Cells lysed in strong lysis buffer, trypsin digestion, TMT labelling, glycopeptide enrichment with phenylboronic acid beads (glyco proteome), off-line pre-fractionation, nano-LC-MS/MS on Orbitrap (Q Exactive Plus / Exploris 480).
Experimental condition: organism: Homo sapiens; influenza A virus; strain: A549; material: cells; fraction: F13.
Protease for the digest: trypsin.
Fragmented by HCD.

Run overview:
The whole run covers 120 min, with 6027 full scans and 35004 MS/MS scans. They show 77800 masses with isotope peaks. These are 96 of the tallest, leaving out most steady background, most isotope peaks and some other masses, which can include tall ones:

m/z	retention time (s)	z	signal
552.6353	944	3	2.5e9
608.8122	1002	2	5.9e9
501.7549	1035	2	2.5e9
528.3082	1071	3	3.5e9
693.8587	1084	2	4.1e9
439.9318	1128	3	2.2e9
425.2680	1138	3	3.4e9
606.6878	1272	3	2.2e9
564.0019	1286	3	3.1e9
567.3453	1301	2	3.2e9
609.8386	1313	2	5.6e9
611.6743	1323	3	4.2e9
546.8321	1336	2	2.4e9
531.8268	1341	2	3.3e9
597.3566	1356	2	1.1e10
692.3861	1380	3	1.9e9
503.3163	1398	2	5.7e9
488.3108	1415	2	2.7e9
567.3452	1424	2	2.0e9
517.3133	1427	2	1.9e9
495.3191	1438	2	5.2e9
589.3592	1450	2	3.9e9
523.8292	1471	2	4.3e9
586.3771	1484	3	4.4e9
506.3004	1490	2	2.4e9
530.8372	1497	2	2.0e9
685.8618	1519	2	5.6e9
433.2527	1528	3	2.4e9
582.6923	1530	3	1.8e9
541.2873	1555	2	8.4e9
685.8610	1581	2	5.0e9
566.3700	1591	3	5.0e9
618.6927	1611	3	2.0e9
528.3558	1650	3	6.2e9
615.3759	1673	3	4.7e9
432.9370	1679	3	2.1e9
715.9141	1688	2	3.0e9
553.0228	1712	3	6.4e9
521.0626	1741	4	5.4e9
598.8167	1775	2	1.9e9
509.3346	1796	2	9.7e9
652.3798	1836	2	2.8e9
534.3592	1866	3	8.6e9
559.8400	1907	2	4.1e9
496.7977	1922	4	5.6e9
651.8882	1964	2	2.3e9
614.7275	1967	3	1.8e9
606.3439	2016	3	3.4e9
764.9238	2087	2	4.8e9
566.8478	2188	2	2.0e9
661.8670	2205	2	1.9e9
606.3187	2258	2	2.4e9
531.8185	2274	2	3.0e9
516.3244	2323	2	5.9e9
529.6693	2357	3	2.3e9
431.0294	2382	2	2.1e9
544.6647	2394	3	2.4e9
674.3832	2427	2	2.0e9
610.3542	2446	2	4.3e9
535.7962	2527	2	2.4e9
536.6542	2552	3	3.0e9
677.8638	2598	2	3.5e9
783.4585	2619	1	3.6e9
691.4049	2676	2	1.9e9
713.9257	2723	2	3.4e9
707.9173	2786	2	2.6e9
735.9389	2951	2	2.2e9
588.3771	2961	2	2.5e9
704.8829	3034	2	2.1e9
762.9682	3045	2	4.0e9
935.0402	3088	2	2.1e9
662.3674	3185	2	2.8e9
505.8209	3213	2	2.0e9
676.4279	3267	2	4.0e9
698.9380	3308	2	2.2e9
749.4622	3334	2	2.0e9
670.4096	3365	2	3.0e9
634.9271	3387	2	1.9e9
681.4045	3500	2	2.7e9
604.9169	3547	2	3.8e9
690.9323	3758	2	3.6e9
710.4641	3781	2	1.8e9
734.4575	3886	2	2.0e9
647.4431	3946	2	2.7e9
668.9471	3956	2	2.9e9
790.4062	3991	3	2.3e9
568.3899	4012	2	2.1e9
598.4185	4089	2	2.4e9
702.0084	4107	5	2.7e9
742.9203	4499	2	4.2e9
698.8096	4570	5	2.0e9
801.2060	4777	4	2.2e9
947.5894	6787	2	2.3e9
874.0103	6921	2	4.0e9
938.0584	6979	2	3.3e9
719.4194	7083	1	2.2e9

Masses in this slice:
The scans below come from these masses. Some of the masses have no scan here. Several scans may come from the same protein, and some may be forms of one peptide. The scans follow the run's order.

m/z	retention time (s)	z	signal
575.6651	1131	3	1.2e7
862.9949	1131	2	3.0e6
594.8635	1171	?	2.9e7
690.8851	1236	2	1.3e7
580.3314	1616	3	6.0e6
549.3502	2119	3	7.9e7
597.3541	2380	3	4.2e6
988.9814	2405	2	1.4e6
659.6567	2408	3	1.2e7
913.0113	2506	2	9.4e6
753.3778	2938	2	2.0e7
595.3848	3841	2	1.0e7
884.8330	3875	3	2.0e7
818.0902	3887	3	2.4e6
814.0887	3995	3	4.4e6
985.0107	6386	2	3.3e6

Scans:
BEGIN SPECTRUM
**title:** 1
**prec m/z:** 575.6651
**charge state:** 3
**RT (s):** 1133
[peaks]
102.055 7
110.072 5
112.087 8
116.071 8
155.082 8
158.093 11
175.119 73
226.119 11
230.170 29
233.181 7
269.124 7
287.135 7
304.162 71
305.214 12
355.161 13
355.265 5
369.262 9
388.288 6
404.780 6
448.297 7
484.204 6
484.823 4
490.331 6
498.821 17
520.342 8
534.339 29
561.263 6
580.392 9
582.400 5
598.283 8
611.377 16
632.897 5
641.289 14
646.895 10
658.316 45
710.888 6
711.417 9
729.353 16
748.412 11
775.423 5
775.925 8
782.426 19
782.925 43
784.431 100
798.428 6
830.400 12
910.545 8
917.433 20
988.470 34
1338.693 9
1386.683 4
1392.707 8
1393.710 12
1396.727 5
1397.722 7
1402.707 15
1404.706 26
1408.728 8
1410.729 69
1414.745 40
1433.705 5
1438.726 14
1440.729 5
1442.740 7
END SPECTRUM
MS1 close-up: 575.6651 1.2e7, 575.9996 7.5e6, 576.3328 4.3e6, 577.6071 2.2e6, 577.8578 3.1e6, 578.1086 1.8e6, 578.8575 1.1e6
Peaks accounted for: 102.06 is imm(E), 112.09 is imm(R-NH3), 155.08 is int. PG, 158.09 is y1-NH3, 175.12 is y1, 226.12 is int. APG, 287.14 is y2-NH3, 304.16 is y2, 305.21 is whole tag, 355.16 is int. PGAE, 369.26 is b1++, 404.78 is b2++, 448.30 is b3++, 484.20 is int. PGAEE, 498.82 is b4++, 534.34 is b5++, 561.26 is y5, 611.38 is b7++, 641.29 is y6-NH3, 646.90 is b8++, 658.32 is y6, 711.42 is b9++, 729.35 is y7, 830.40 is y8, 917.43 is y9, 988.47 is y10
Candidate: (tmtpro)-K(tmtpro)ASTAPGAEER
Reliability: 99%
Source protein: Isoform 2 of ADP-ribosylation factor-like protein 6-interacting protein 4 (ARL6IP4, Q66PJ3-2) (or a close relative)

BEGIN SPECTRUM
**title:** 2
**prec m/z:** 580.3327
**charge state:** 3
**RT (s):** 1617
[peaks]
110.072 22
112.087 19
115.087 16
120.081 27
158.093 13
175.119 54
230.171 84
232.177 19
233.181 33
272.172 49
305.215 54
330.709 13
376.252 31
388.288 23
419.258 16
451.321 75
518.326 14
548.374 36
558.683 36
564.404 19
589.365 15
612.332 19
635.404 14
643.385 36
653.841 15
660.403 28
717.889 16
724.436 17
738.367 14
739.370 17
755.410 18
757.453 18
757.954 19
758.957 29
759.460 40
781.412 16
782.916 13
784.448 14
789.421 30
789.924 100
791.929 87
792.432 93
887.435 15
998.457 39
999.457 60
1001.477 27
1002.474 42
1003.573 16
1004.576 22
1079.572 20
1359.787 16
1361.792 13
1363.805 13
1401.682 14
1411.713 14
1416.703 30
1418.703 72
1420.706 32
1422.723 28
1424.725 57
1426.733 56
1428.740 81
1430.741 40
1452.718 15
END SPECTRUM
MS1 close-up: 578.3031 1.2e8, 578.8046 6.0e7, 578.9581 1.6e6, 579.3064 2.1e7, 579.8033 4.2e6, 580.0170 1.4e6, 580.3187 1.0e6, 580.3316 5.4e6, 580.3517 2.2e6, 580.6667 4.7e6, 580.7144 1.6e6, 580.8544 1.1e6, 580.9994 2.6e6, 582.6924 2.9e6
Peaks accounted for: 112.09 is imm(R-NH3), 305.22 is whole tag, 330.71 is b3++, 376.25 is b1, 451.32 is y1, 564.40 is y2, 643.39 is b3-NH3, 724.44 is y3, 1079.57 is y6
Candidate: (tmtpro)-AQRPEEC(cam)LK(tmtpro)
Reliability: 90%
Source protein: Structure-specific endonuclease subunit EME1 (EME1, Q96AY2)

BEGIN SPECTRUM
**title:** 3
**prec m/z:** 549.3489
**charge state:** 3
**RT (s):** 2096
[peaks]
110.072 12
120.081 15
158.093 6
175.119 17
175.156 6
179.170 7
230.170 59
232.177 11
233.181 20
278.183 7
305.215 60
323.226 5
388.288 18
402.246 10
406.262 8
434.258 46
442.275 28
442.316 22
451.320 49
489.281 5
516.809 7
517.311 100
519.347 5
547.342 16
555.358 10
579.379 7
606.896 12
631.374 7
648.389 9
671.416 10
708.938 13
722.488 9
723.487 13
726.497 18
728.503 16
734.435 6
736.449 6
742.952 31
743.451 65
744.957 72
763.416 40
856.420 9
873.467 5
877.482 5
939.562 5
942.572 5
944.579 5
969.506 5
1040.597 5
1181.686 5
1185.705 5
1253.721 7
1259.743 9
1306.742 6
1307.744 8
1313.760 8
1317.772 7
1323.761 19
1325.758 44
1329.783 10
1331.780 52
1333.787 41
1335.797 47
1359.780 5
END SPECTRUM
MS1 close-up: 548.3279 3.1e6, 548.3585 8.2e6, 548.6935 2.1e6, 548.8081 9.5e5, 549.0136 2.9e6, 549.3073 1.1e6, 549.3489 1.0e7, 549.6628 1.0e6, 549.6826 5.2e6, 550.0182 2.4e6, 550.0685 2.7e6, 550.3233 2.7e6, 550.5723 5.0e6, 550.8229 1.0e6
Peaks accounted for: none made
Candidate: no confident match

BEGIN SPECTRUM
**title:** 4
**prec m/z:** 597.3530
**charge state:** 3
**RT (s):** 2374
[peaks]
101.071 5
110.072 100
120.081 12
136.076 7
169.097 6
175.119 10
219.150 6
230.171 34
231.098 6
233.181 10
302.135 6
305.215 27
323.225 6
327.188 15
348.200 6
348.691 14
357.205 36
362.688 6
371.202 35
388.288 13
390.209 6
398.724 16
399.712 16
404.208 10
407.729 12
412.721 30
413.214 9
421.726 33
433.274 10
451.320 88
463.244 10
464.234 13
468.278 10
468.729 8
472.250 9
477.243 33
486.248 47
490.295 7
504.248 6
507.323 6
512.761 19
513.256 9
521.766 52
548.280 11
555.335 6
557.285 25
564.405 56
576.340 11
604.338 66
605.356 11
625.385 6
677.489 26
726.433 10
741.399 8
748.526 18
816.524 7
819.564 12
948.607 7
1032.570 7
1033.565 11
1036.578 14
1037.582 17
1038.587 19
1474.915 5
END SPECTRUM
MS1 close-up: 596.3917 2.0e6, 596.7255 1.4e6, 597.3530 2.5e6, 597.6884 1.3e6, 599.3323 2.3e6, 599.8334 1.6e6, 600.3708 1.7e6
Peaks accounted for: 101.07 is imm(Q), 110.07 is imm(H), 231.10 is int. TE, 302.14 is int. TEA, 305.22 is whole tag, 362.69 is b4-NH3++, 371.20 is b4++, 412.72 is b5-H2O++, 413.21 is b5-NH3++, 421.73 is b5++, 433.27 is b1, 451.32 is y1, 477.24 is b6-H2O++, 486.25 is b6++, 490.30 is b2, 512.76 is b7-H2O++, 513.26 is b7-NH3++, 521.77 is b7++, 548.28 is b8-H2O++, 557.29 is b8++, 564.41 is y2, 576.34 is a3, 604.34 is b3, 677.49 is y3, 741.40 is b4, 748.53 is y4, 819.56 is y5, 948.61 is y6
Candidate: (tmtpro)-QGNHTEAALLK(tmtpro)
Reliability: 99%
Source protein: Inositol 1,4,5-trisphosphate-gated calcium channel ITPR2 (ITPR2, Q14571)

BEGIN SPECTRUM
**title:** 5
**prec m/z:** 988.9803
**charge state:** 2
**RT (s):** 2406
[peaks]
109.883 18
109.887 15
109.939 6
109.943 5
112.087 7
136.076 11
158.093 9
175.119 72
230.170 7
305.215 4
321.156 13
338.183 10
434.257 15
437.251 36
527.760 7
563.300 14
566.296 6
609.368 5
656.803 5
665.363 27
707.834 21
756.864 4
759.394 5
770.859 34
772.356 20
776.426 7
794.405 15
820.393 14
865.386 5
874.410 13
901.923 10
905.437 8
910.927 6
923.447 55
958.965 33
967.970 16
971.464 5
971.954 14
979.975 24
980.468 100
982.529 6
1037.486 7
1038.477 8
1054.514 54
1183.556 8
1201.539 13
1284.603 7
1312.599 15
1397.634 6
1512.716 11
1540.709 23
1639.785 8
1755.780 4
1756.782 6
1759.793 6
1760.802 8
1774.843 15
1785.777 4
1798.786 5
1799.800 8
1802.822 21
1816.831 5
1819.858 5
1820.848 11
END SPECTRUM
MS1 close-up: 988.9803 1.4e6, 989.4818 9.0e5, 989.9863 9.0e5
Peaks accounted for: 112.09 is imm(R-NH3), 136.08 is imm(Y), 158.09 is y1-NH3, 175.12 is y1, 305.22 is whole tag, 321.16 is y2-NH3, 338.18 is y2, 434.26 is b1, 437.25 is y3, 527.76 is b6++, 563.30 is b2, 566.30 is y4, 656.80 is b8++, 665.36 is y5, 707.83 is y11++, 759.39 is b4-NH3, 770.86 is b10++, 772.36 is y12++, 776.43 is b4, 794.41 is y6, 820.39 is b11++, 901.92 is b12++, 905.44 is y7-H2O, 923.45 is y7, 979.98 is precursor-H2O++, 980.47 is precursor-NH3++, 1037.49 is b6-NH3, 1038.48 is y8, 1054.51 is b6, 1183.56 is b7, 1201.54 is y9, 1284.60 is a8, 1312.60 is b8, 1397.63 is y11-NH3, 1512.72 is a10, 1540.71 is b10, 1639.79 is b11
Candidate: (tmtpro)-EEGRYDEEVEVYR
Reliability: 99%
Source protein: Transmembrane protein 201 (TMEM201, Q5SNT2)

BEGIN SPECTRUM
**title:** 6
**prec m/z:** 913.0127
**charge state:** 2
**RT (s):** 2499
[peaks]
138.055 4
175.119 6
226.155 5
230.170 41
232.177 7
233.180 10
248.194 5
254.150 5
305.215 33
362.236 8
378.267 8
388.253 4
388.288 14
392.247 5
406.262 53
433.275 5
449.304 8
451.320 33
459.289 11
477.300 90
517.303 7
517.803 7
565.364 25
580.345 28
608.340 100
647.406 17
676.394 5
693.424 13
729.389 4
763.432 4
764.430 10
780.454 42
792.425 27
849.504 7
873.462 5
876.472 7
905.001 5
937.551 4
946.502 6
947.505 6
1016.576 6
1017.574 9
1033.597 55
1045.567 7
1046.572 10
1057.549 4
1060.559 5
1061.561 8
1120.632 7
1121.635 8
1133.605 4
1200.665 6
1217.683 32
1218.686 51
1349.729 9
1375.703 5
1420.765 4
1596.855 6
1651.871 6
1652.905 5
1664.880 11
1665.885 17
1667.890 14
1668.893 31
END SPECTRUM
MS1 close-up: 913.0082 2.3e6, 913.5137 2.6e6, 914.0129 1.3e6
Peaks accounted for: 254.15 is int. PGV, 305.22 is whole tag, 378.27 is a1, 406.26 is b1, 449.30 is a2, 451.32 is y1, 459.29 is b2-H2O, 477.30 is b2, 517.30 is y7++, 517.80 is y7++ iso1, 565.36 is y2, 580.35 is a3, 608.34 is b3, 676.39 is y3-NH3, 693.42 is y3, 763.43 is y4-NH3, 764.43 is a5, 780.45 is y4, 792.43 is b5, 946.50 is b7, 947.51 is b7 iso1, 1016.58 is y7-NH3, 1017.57 is a8, 1033.60 is y7, 1045.57 is b8, 1120.63 is y8, 1121.64 is y8 iso1, 1200.67 is y9-NH3, 1217.68 is y9
Candidate: (tmtpro)-TAMPSPGVSQNK(tmtpro)
Reliability: 99%
Source protein: B-cell CLL/lymphoma 9-like protein (BCL9L, Q86UU0)

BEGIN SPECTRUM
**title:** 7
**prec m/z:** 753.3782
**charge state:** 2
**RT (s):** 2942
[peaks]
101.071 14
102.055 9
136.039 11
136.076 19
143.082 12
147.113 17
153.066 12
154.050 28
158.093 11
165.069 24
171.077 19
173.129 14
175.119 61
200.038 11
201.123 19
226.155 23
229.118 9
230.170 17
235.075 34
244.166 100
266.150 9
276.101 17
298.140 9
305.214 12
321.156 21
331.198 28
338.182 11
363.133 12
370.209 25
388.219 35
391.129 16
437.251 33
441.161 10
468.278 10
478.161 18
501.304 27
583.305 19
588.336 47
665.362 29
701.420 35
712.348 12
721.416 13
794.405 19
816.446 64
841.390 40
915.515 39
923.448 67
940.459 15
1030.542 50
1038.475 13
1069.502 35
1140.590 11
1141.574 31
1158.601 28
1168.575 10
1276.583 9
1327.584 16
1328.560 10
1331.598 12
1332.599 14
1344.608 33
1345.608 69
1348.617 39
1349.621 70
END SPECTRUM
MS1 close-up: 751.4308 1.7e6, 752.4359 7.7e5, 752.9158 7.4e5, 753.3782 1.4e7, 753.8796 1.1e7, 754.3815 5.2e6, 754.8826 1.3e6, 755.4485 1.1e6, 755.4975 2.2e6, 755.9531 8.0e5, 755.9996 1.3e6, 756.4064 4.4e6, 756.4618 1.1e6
Against scan 5, this peptide measures about 471.20 Da lighter. The peaks in common include that scan's y1, y2, y3, y5, y6, y7 and y8. Moved by the same mass: that scan's b6 to 583.31 (b2 here), b7 to 712.35 (b3 here), b8 to 841.39 (b4 here), b10 to 1069.50 (b6 here), b11 to 1168.58 (b7 here).
Peaks accounted for: 102.06 is imm(E), 136.08 is imm(Y), 158.09 is y1-NH3, 175.12 is y1, 305.21 is whole tag, 321.16 is y2-NH3, 338.18 is y2, 437.25 is y3, 468.28 is b1, 583.31 is b2, 665.36 is y5, 712.35 is b3, 794.41 is y6, 841.39 is b4, 923.45 is y7, 940.46 is b5, 1038.48 is y8, 1069.50 is b6, 1168.58 is b7
Candidate: (tmtpro)-YDEEVEVYR
Reliability: 99%
Source protein: Transmembrane protein 201 (TMEM201, Q5SNT2)

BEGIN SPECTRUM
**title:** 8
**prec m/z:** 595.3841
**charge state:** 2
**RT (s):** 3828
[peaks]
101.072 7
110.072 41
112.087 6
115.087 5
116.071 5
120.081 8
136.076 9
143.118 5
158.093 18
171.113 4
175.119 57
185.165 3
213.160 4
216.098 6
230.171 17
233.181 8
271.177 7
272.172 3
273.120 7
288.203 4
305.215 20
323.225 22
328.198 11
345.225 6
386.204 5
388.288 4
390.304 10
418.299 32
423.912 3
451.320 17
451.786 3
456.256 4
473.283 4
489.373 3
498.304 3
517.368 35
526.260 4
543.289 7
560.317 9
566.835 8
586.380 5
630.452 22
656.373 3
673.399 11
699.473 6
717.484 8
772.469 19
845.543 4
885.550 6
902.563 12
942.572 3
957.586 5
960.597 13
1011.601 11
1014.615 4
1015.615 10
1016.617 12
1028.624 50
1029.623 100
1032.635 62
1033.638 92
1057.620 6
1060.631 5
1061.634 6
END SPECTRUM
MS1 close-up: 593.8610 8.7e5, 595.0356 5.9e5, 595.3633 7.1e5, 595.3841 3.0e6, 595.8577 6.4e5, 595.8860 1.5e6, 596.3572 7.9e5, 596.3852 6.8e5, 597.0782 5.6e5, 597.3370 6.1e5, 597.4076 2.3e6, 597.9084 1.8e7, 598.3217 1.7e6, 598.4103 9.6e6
Peaks accounted for: 101.07 is imm(Q), 112.09 is imm(R-NH3), 158.09 is y1-NH3, 175.12 is y1, 271.18 is y2-NH3, 273.12 is int. SQG, 288.20 is y2, 305.22 is whole tag, 328.20 is y3-NH3, 345.23 is y3, 386.20 is int. ISQG, 390.30 is a1, 418.30 is b1, 456.26 is y4-NH3, 473.28 is y4, 489.37 is a2, 517.37 is b2, 543.29 is y5-NH3, 560.32 is y5, 586.38 is precursor-H2O++, 630.45 is b3, 656.37 is y6-NH3, 673.40 is y6, 699.47 is b4-H2O, 717.48 is b4, 772.47 is y7, 845.54 is b5, 902.56 is b6
Candidate: (tmtpro)-LVISQGLR
Reliability: 99%
Source protein: Mitochondrial potassium channel ATP-binding subunit (ABCB8, Q9NUT2)

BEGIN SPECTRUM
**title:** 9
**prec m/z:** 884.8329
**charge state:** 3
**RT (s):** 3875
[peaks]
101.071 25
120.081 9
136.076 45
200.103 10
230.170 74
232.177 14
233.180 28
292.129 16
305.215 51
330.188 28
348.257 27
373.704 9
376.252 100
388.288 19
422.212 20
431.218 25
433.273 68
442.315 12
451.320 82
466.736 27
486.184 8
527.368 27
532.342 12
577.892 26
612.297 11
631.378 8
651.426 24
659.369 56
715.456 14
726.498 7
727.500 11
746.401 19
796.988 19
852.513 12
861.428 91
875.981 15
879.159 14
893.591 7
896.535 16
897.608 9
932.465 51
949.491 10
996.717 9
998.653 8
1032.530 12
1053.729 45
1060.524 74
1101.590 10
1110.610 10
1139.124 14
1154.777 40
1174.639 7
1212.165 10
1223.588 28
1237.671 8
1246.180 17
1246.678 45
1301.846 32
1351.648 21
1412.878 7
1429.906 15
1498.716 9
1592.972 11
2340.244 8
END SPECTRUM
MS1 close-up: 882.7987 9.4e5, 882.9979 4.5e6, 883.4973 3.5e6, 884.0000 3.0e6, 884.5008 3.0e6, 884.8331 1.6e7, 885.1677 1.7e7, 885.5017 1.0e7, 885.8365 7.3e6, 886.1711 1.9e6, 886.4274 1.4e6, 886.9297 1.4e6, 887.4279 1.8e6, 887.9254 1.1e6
Peaks accounted for: 101.07 is imm(Q), 120.08 is imm(F), 136.08 is imm(Y), 200.10 is int. AQ, 292.13 is int. QY, 305.22 is whole tag, 348.26 is a1, 376.25 is b1, 433.27 is b2, 442.32 is y2++, 451.32 is y1, 527.37 is y4++, 577.89 is y5++, 631.38 is a4, 651.43 is y6++, 659.37 is b4, 715.46 is y7++, 746.40 is b5, 796.99 is y8++, 861.43 is b6, 879.16 is precursor-NH3+++, 896.54 is y10++, 932.47 is b7, 1032.53 is a8, 1053.73 is y4, 1060.52 is b8, 1101.59 is b15++, 1110.61 is y14++, 1139.12 is y15++, 1154.78 is y5, 1223.59 is b9, 1301.85 is y6, 1351.65 is b10, 1412.88 is y7-NH3, 1429.91 is y7, 1498.72 is b11, 1592.97 is y8
Candidate: (tmtpro)-AGPESDAQYQFTGIK(tmtpro)K(tmtpro)
Reliability: 99%
Source protein: ATP synthase F(0) complex subunit k, mitochondrial (ATP5MK, Q96IX5)

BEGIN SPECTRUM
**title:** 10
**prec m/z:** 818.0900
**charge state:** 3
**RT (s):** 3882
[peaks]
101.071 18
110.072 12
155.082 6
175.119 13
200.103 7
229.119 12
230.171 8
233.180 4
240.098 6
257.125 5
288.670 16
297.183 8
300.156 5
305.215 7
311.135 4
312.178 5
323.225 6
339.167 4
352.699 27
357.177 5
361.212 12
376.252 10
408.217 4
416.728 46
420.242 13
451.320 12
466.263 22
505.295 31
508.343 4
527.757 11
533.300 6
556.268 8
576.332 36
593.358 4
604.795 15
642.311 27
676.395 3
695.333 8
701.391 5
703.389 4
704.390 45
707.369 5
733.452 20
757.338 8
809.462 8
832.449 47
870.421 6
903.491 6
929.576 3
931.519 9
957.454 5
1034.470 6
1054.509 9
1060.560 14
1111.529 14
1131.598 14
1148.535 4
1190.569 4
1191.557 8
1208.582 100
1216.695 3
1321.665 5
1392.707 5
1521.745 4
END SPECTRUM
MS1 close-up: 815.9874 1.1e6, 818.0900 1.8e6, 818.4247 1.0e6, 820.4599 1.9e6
Peaks accounted for: 101.07 is imm(Q), 110.07 is imm(H), 155.08 is int. PG, 175.12 is y1, 200.10 is int. AQ, 229.12 is int. VE, 257.13 is int. QQ, 300.16 is int. VEA, 305.22 is whole tag, 312.18 is y2, 339.17 is int. PGPS, 357.18 is int. QVE, 376.25 is b1, 505.30 is b2, 527.76 is y8++, 556.27 is y9++, 576.33 is b3, 604.80 is y10++, 642.31 is y4, 676.40 is a4, 704.39 is b4, 757.34 is y5, 832.45 is b5, 870.42 is y6, 931.52 is b6, 957.45 is y7, 1054.51 is y8, 1060.56 is b7, 1111.53 is y9, 1131.60 is b8, 1190.57 is y10-H2O, 1191.56 is y10-NH3, 1208.58 is y10, 1321.67 is y11, 1392.71 is y12, 1521.75 is y13
Candidate: (tmtpro)-AEAQQVEALPGPSLDQW(ox)HR
Reliability: 75%
Source protein: Isoform 2 of ADP-ribosylation factor-like protein 6-interacting protein 4 (ARL6IP4, Q66PJ3-2) (or a close relative), if the peptide is right

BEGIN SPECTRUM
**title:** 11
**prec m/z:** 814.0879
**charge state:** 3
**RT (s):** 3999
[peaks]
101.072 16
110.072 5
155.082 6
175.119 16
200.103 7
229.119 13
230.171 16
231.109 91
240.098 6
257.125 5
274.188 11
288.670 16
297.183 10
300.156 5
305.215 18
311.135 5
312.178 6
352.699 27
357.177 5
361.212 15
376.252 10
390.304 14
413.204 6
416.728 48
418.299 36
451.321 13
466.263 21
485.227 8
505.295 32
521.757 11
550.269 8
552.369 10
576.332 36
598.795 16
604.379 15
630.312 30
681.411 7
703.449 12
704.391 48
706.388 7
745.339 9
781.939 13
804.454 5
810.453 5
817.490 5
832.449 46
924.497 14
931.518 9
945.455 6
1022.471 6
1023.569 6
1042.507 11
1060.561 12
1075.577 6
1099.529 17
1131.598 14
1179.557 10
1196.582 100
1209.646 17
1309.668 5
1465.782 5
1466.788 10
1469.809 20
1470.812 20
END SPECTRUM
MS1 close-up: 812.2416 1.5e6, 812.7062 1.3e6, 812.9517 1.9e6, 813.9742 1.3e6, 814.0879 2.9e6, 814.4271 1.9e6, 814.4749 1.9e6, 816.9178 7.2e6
Peaks accounted for: 101.07 is imm(Q), 110.07 is imm(H), 155.08 is int. PG, 175.12 is y1, 200.10 is int. AQ, 229.12 is int. VE, 257.13 is int. QQ, 300.16 is int. VEA, 305.22 is whole tag, 312.18 is y2, 357.18 is int. QVE, 376.25 is b1, 413.20 is int. PSLD, 485.23 is y3-NH3, 505.30 is b2, 521.76 is y8++, 550.27 is y9++, 576.33 is b3, 598.80 is y10++, 630.31 is y4, 704.39 is b4, 745.34 is y5, 804.45 is a5, 832.45 is b5, 931.52 is b6, 945.46 is y7, 1042.51 is y8, 1060.56 is b7, 1099.53 is y9, 1131.60 is b8, 1179.56 is y10-NH3, 1196.58 is y10, 1309.67 is y11
Candidate: (tmtpro)-AEAQQVEALPGPSLDQW(kyn)HR
Reliability: 90%
Source protein: Isoform 2 of ADP-ribosylation factor-like protein 6-interacting protein 4 (ARL6IP4, Q66PJ3-2) (or a close relative)

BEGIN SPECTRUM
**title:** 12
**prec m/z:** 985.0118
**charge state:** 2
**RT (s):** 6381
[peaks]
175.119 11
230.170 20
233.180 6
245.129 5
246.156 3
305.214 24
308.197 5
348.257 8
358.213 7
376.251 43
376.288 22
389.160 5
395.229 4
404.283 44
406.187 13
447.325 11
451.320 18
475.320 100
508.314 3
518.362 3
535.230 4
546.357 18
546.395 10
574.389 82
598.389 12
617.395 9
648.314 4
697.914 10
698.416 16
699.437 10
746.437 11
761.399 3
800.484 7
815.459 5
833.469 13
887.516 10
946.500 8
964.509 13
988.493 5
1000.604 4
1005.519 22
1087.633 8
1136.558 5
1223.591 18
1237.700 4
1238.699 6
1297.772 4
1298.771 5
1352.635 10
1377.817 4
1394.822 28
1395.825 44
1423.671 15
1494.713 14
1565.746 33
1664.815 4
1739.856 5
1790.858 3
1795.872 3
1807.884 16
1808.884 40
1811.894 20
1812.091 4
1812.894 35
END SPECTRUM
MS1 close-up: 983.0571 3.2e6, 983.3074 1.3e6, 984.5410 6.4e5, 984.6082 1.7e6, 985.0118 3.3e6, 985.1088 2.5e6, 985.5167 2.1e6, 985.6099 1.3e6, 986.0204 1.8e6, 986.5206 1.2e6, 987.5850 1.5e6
Peaks accounted for: 175.12 is y1, 245.13 is int. PF, 246.16 is y2, 305.21 is whole tag, 358.21 is int. PFL, 376.29 is a1, 389.16 is y3-NH3, 404.28 is b1, 406.19 is y3, 447.33 is a2, 475.32 is b2, 518.36 is a3, 535.23 is y4, 546.36 is b3, 617.40 is b4, 648.31 is y5, 746.44 is b5, 761.40 is y6, 815.46 is b6-H2O, 833.47 is b6, 946.50 is b7-H2O, 964.51 is b7, 988.49 is y8-NH3, 1005.52 is y8, 1136.56 is y9, 1223.59 is y10, 1352.64 is y11, 1423.67 is y12, 1494.71 is y13, 1565.75 is y14
Candidate: (tmtpro)-VAAAESMPFLLEC(cam)AR
Reliability: 99%
Source protein: Ran-binding protein 6 (RANBP6, O60518)
Apparently also in the isolation window: (tmtpro)-AVVPPISLSTTFK(tmtpro)/2 at m/z 984.61, with 451.32 is y1, 574.39 is b3, 598.39 is y2, 699.44 is y3, 800.48 is y4, 887.52 is y5, 1000.60 is y6, 1087.63 is y7, 1297.77 is y9, 1394.82 is y10

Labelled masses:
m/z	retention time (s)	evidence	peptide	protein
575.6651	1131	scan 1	(tmtpro)-K(tmtpro)ASTAPGAEER	ARL6IP4 (or a close relative)
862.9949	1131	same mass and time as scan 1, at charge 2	(tmtpro)-K(tmtpro)ASTAPGAEER	ARL6IP4 (or a close relative)
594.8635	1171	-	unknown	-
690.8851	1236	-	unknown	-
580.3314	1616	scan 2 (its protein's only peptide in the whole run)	(tmtpro)-AQRPEEC(cam)LK(tmtpro)	EME1 (rests on one peptide)
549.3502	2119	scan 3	unknown	-
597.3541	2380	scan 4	(tmtpro)-QGNHTEAALLK(tmtpro)	ITPR2
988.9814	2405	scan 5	(tmtpro)-EEGRYDEEVEVYR	TMEM201
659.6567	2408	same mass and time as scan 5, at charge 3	(tmtpro)-EEGRYDEEVEVYR	TMEM201
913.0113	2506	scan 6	(tmtpro)-TAMPSPGVSQNK(tmtpro)	BCL9L
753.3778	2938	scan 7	(tmtpro)-YDEEVEVYR	TMEM201
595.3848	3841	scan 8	(tmtpro)-LVISQGLR	ABCB8
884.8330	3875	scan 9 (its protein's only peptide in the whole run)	(tmtpro)-AGPESDAQYQFTGIK(tmtpro)K(tmtpro)	ATP5MK (rests on one peptide)
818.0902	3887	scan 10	(tmtpro)-AEAQQVEALPGPSLDQW(ox)HR (uncertain)	ARL6IP4 (or a close relative), if the peptide is right
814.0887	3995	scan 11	(tmtpro)-AEAQQVEALPGPSLDQW(kyn)HR	ARL6IP4 (or a close relative)
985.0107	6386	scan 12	(tmtpro)-VAAAESMPFLLEC(cam)AR	RANBP6

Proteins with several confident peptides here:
- Scans 1 and 11: 2 peptides of Isoform 2 of ADP-ribosylation factor-like protein 6-interacting protein 4 (ARL6IP4, Q66PJ3-2). These scans cover residues 229-239 and 305-323 of its 413 residues. Each could also come from a close relative. Scan 10 may belong here too.
- Scans 5 and 7: 2 peptides of Transmembrane protein 201 (TMEM201, Q5SNT2). These scans cover residues 142-154 of its 666 residues.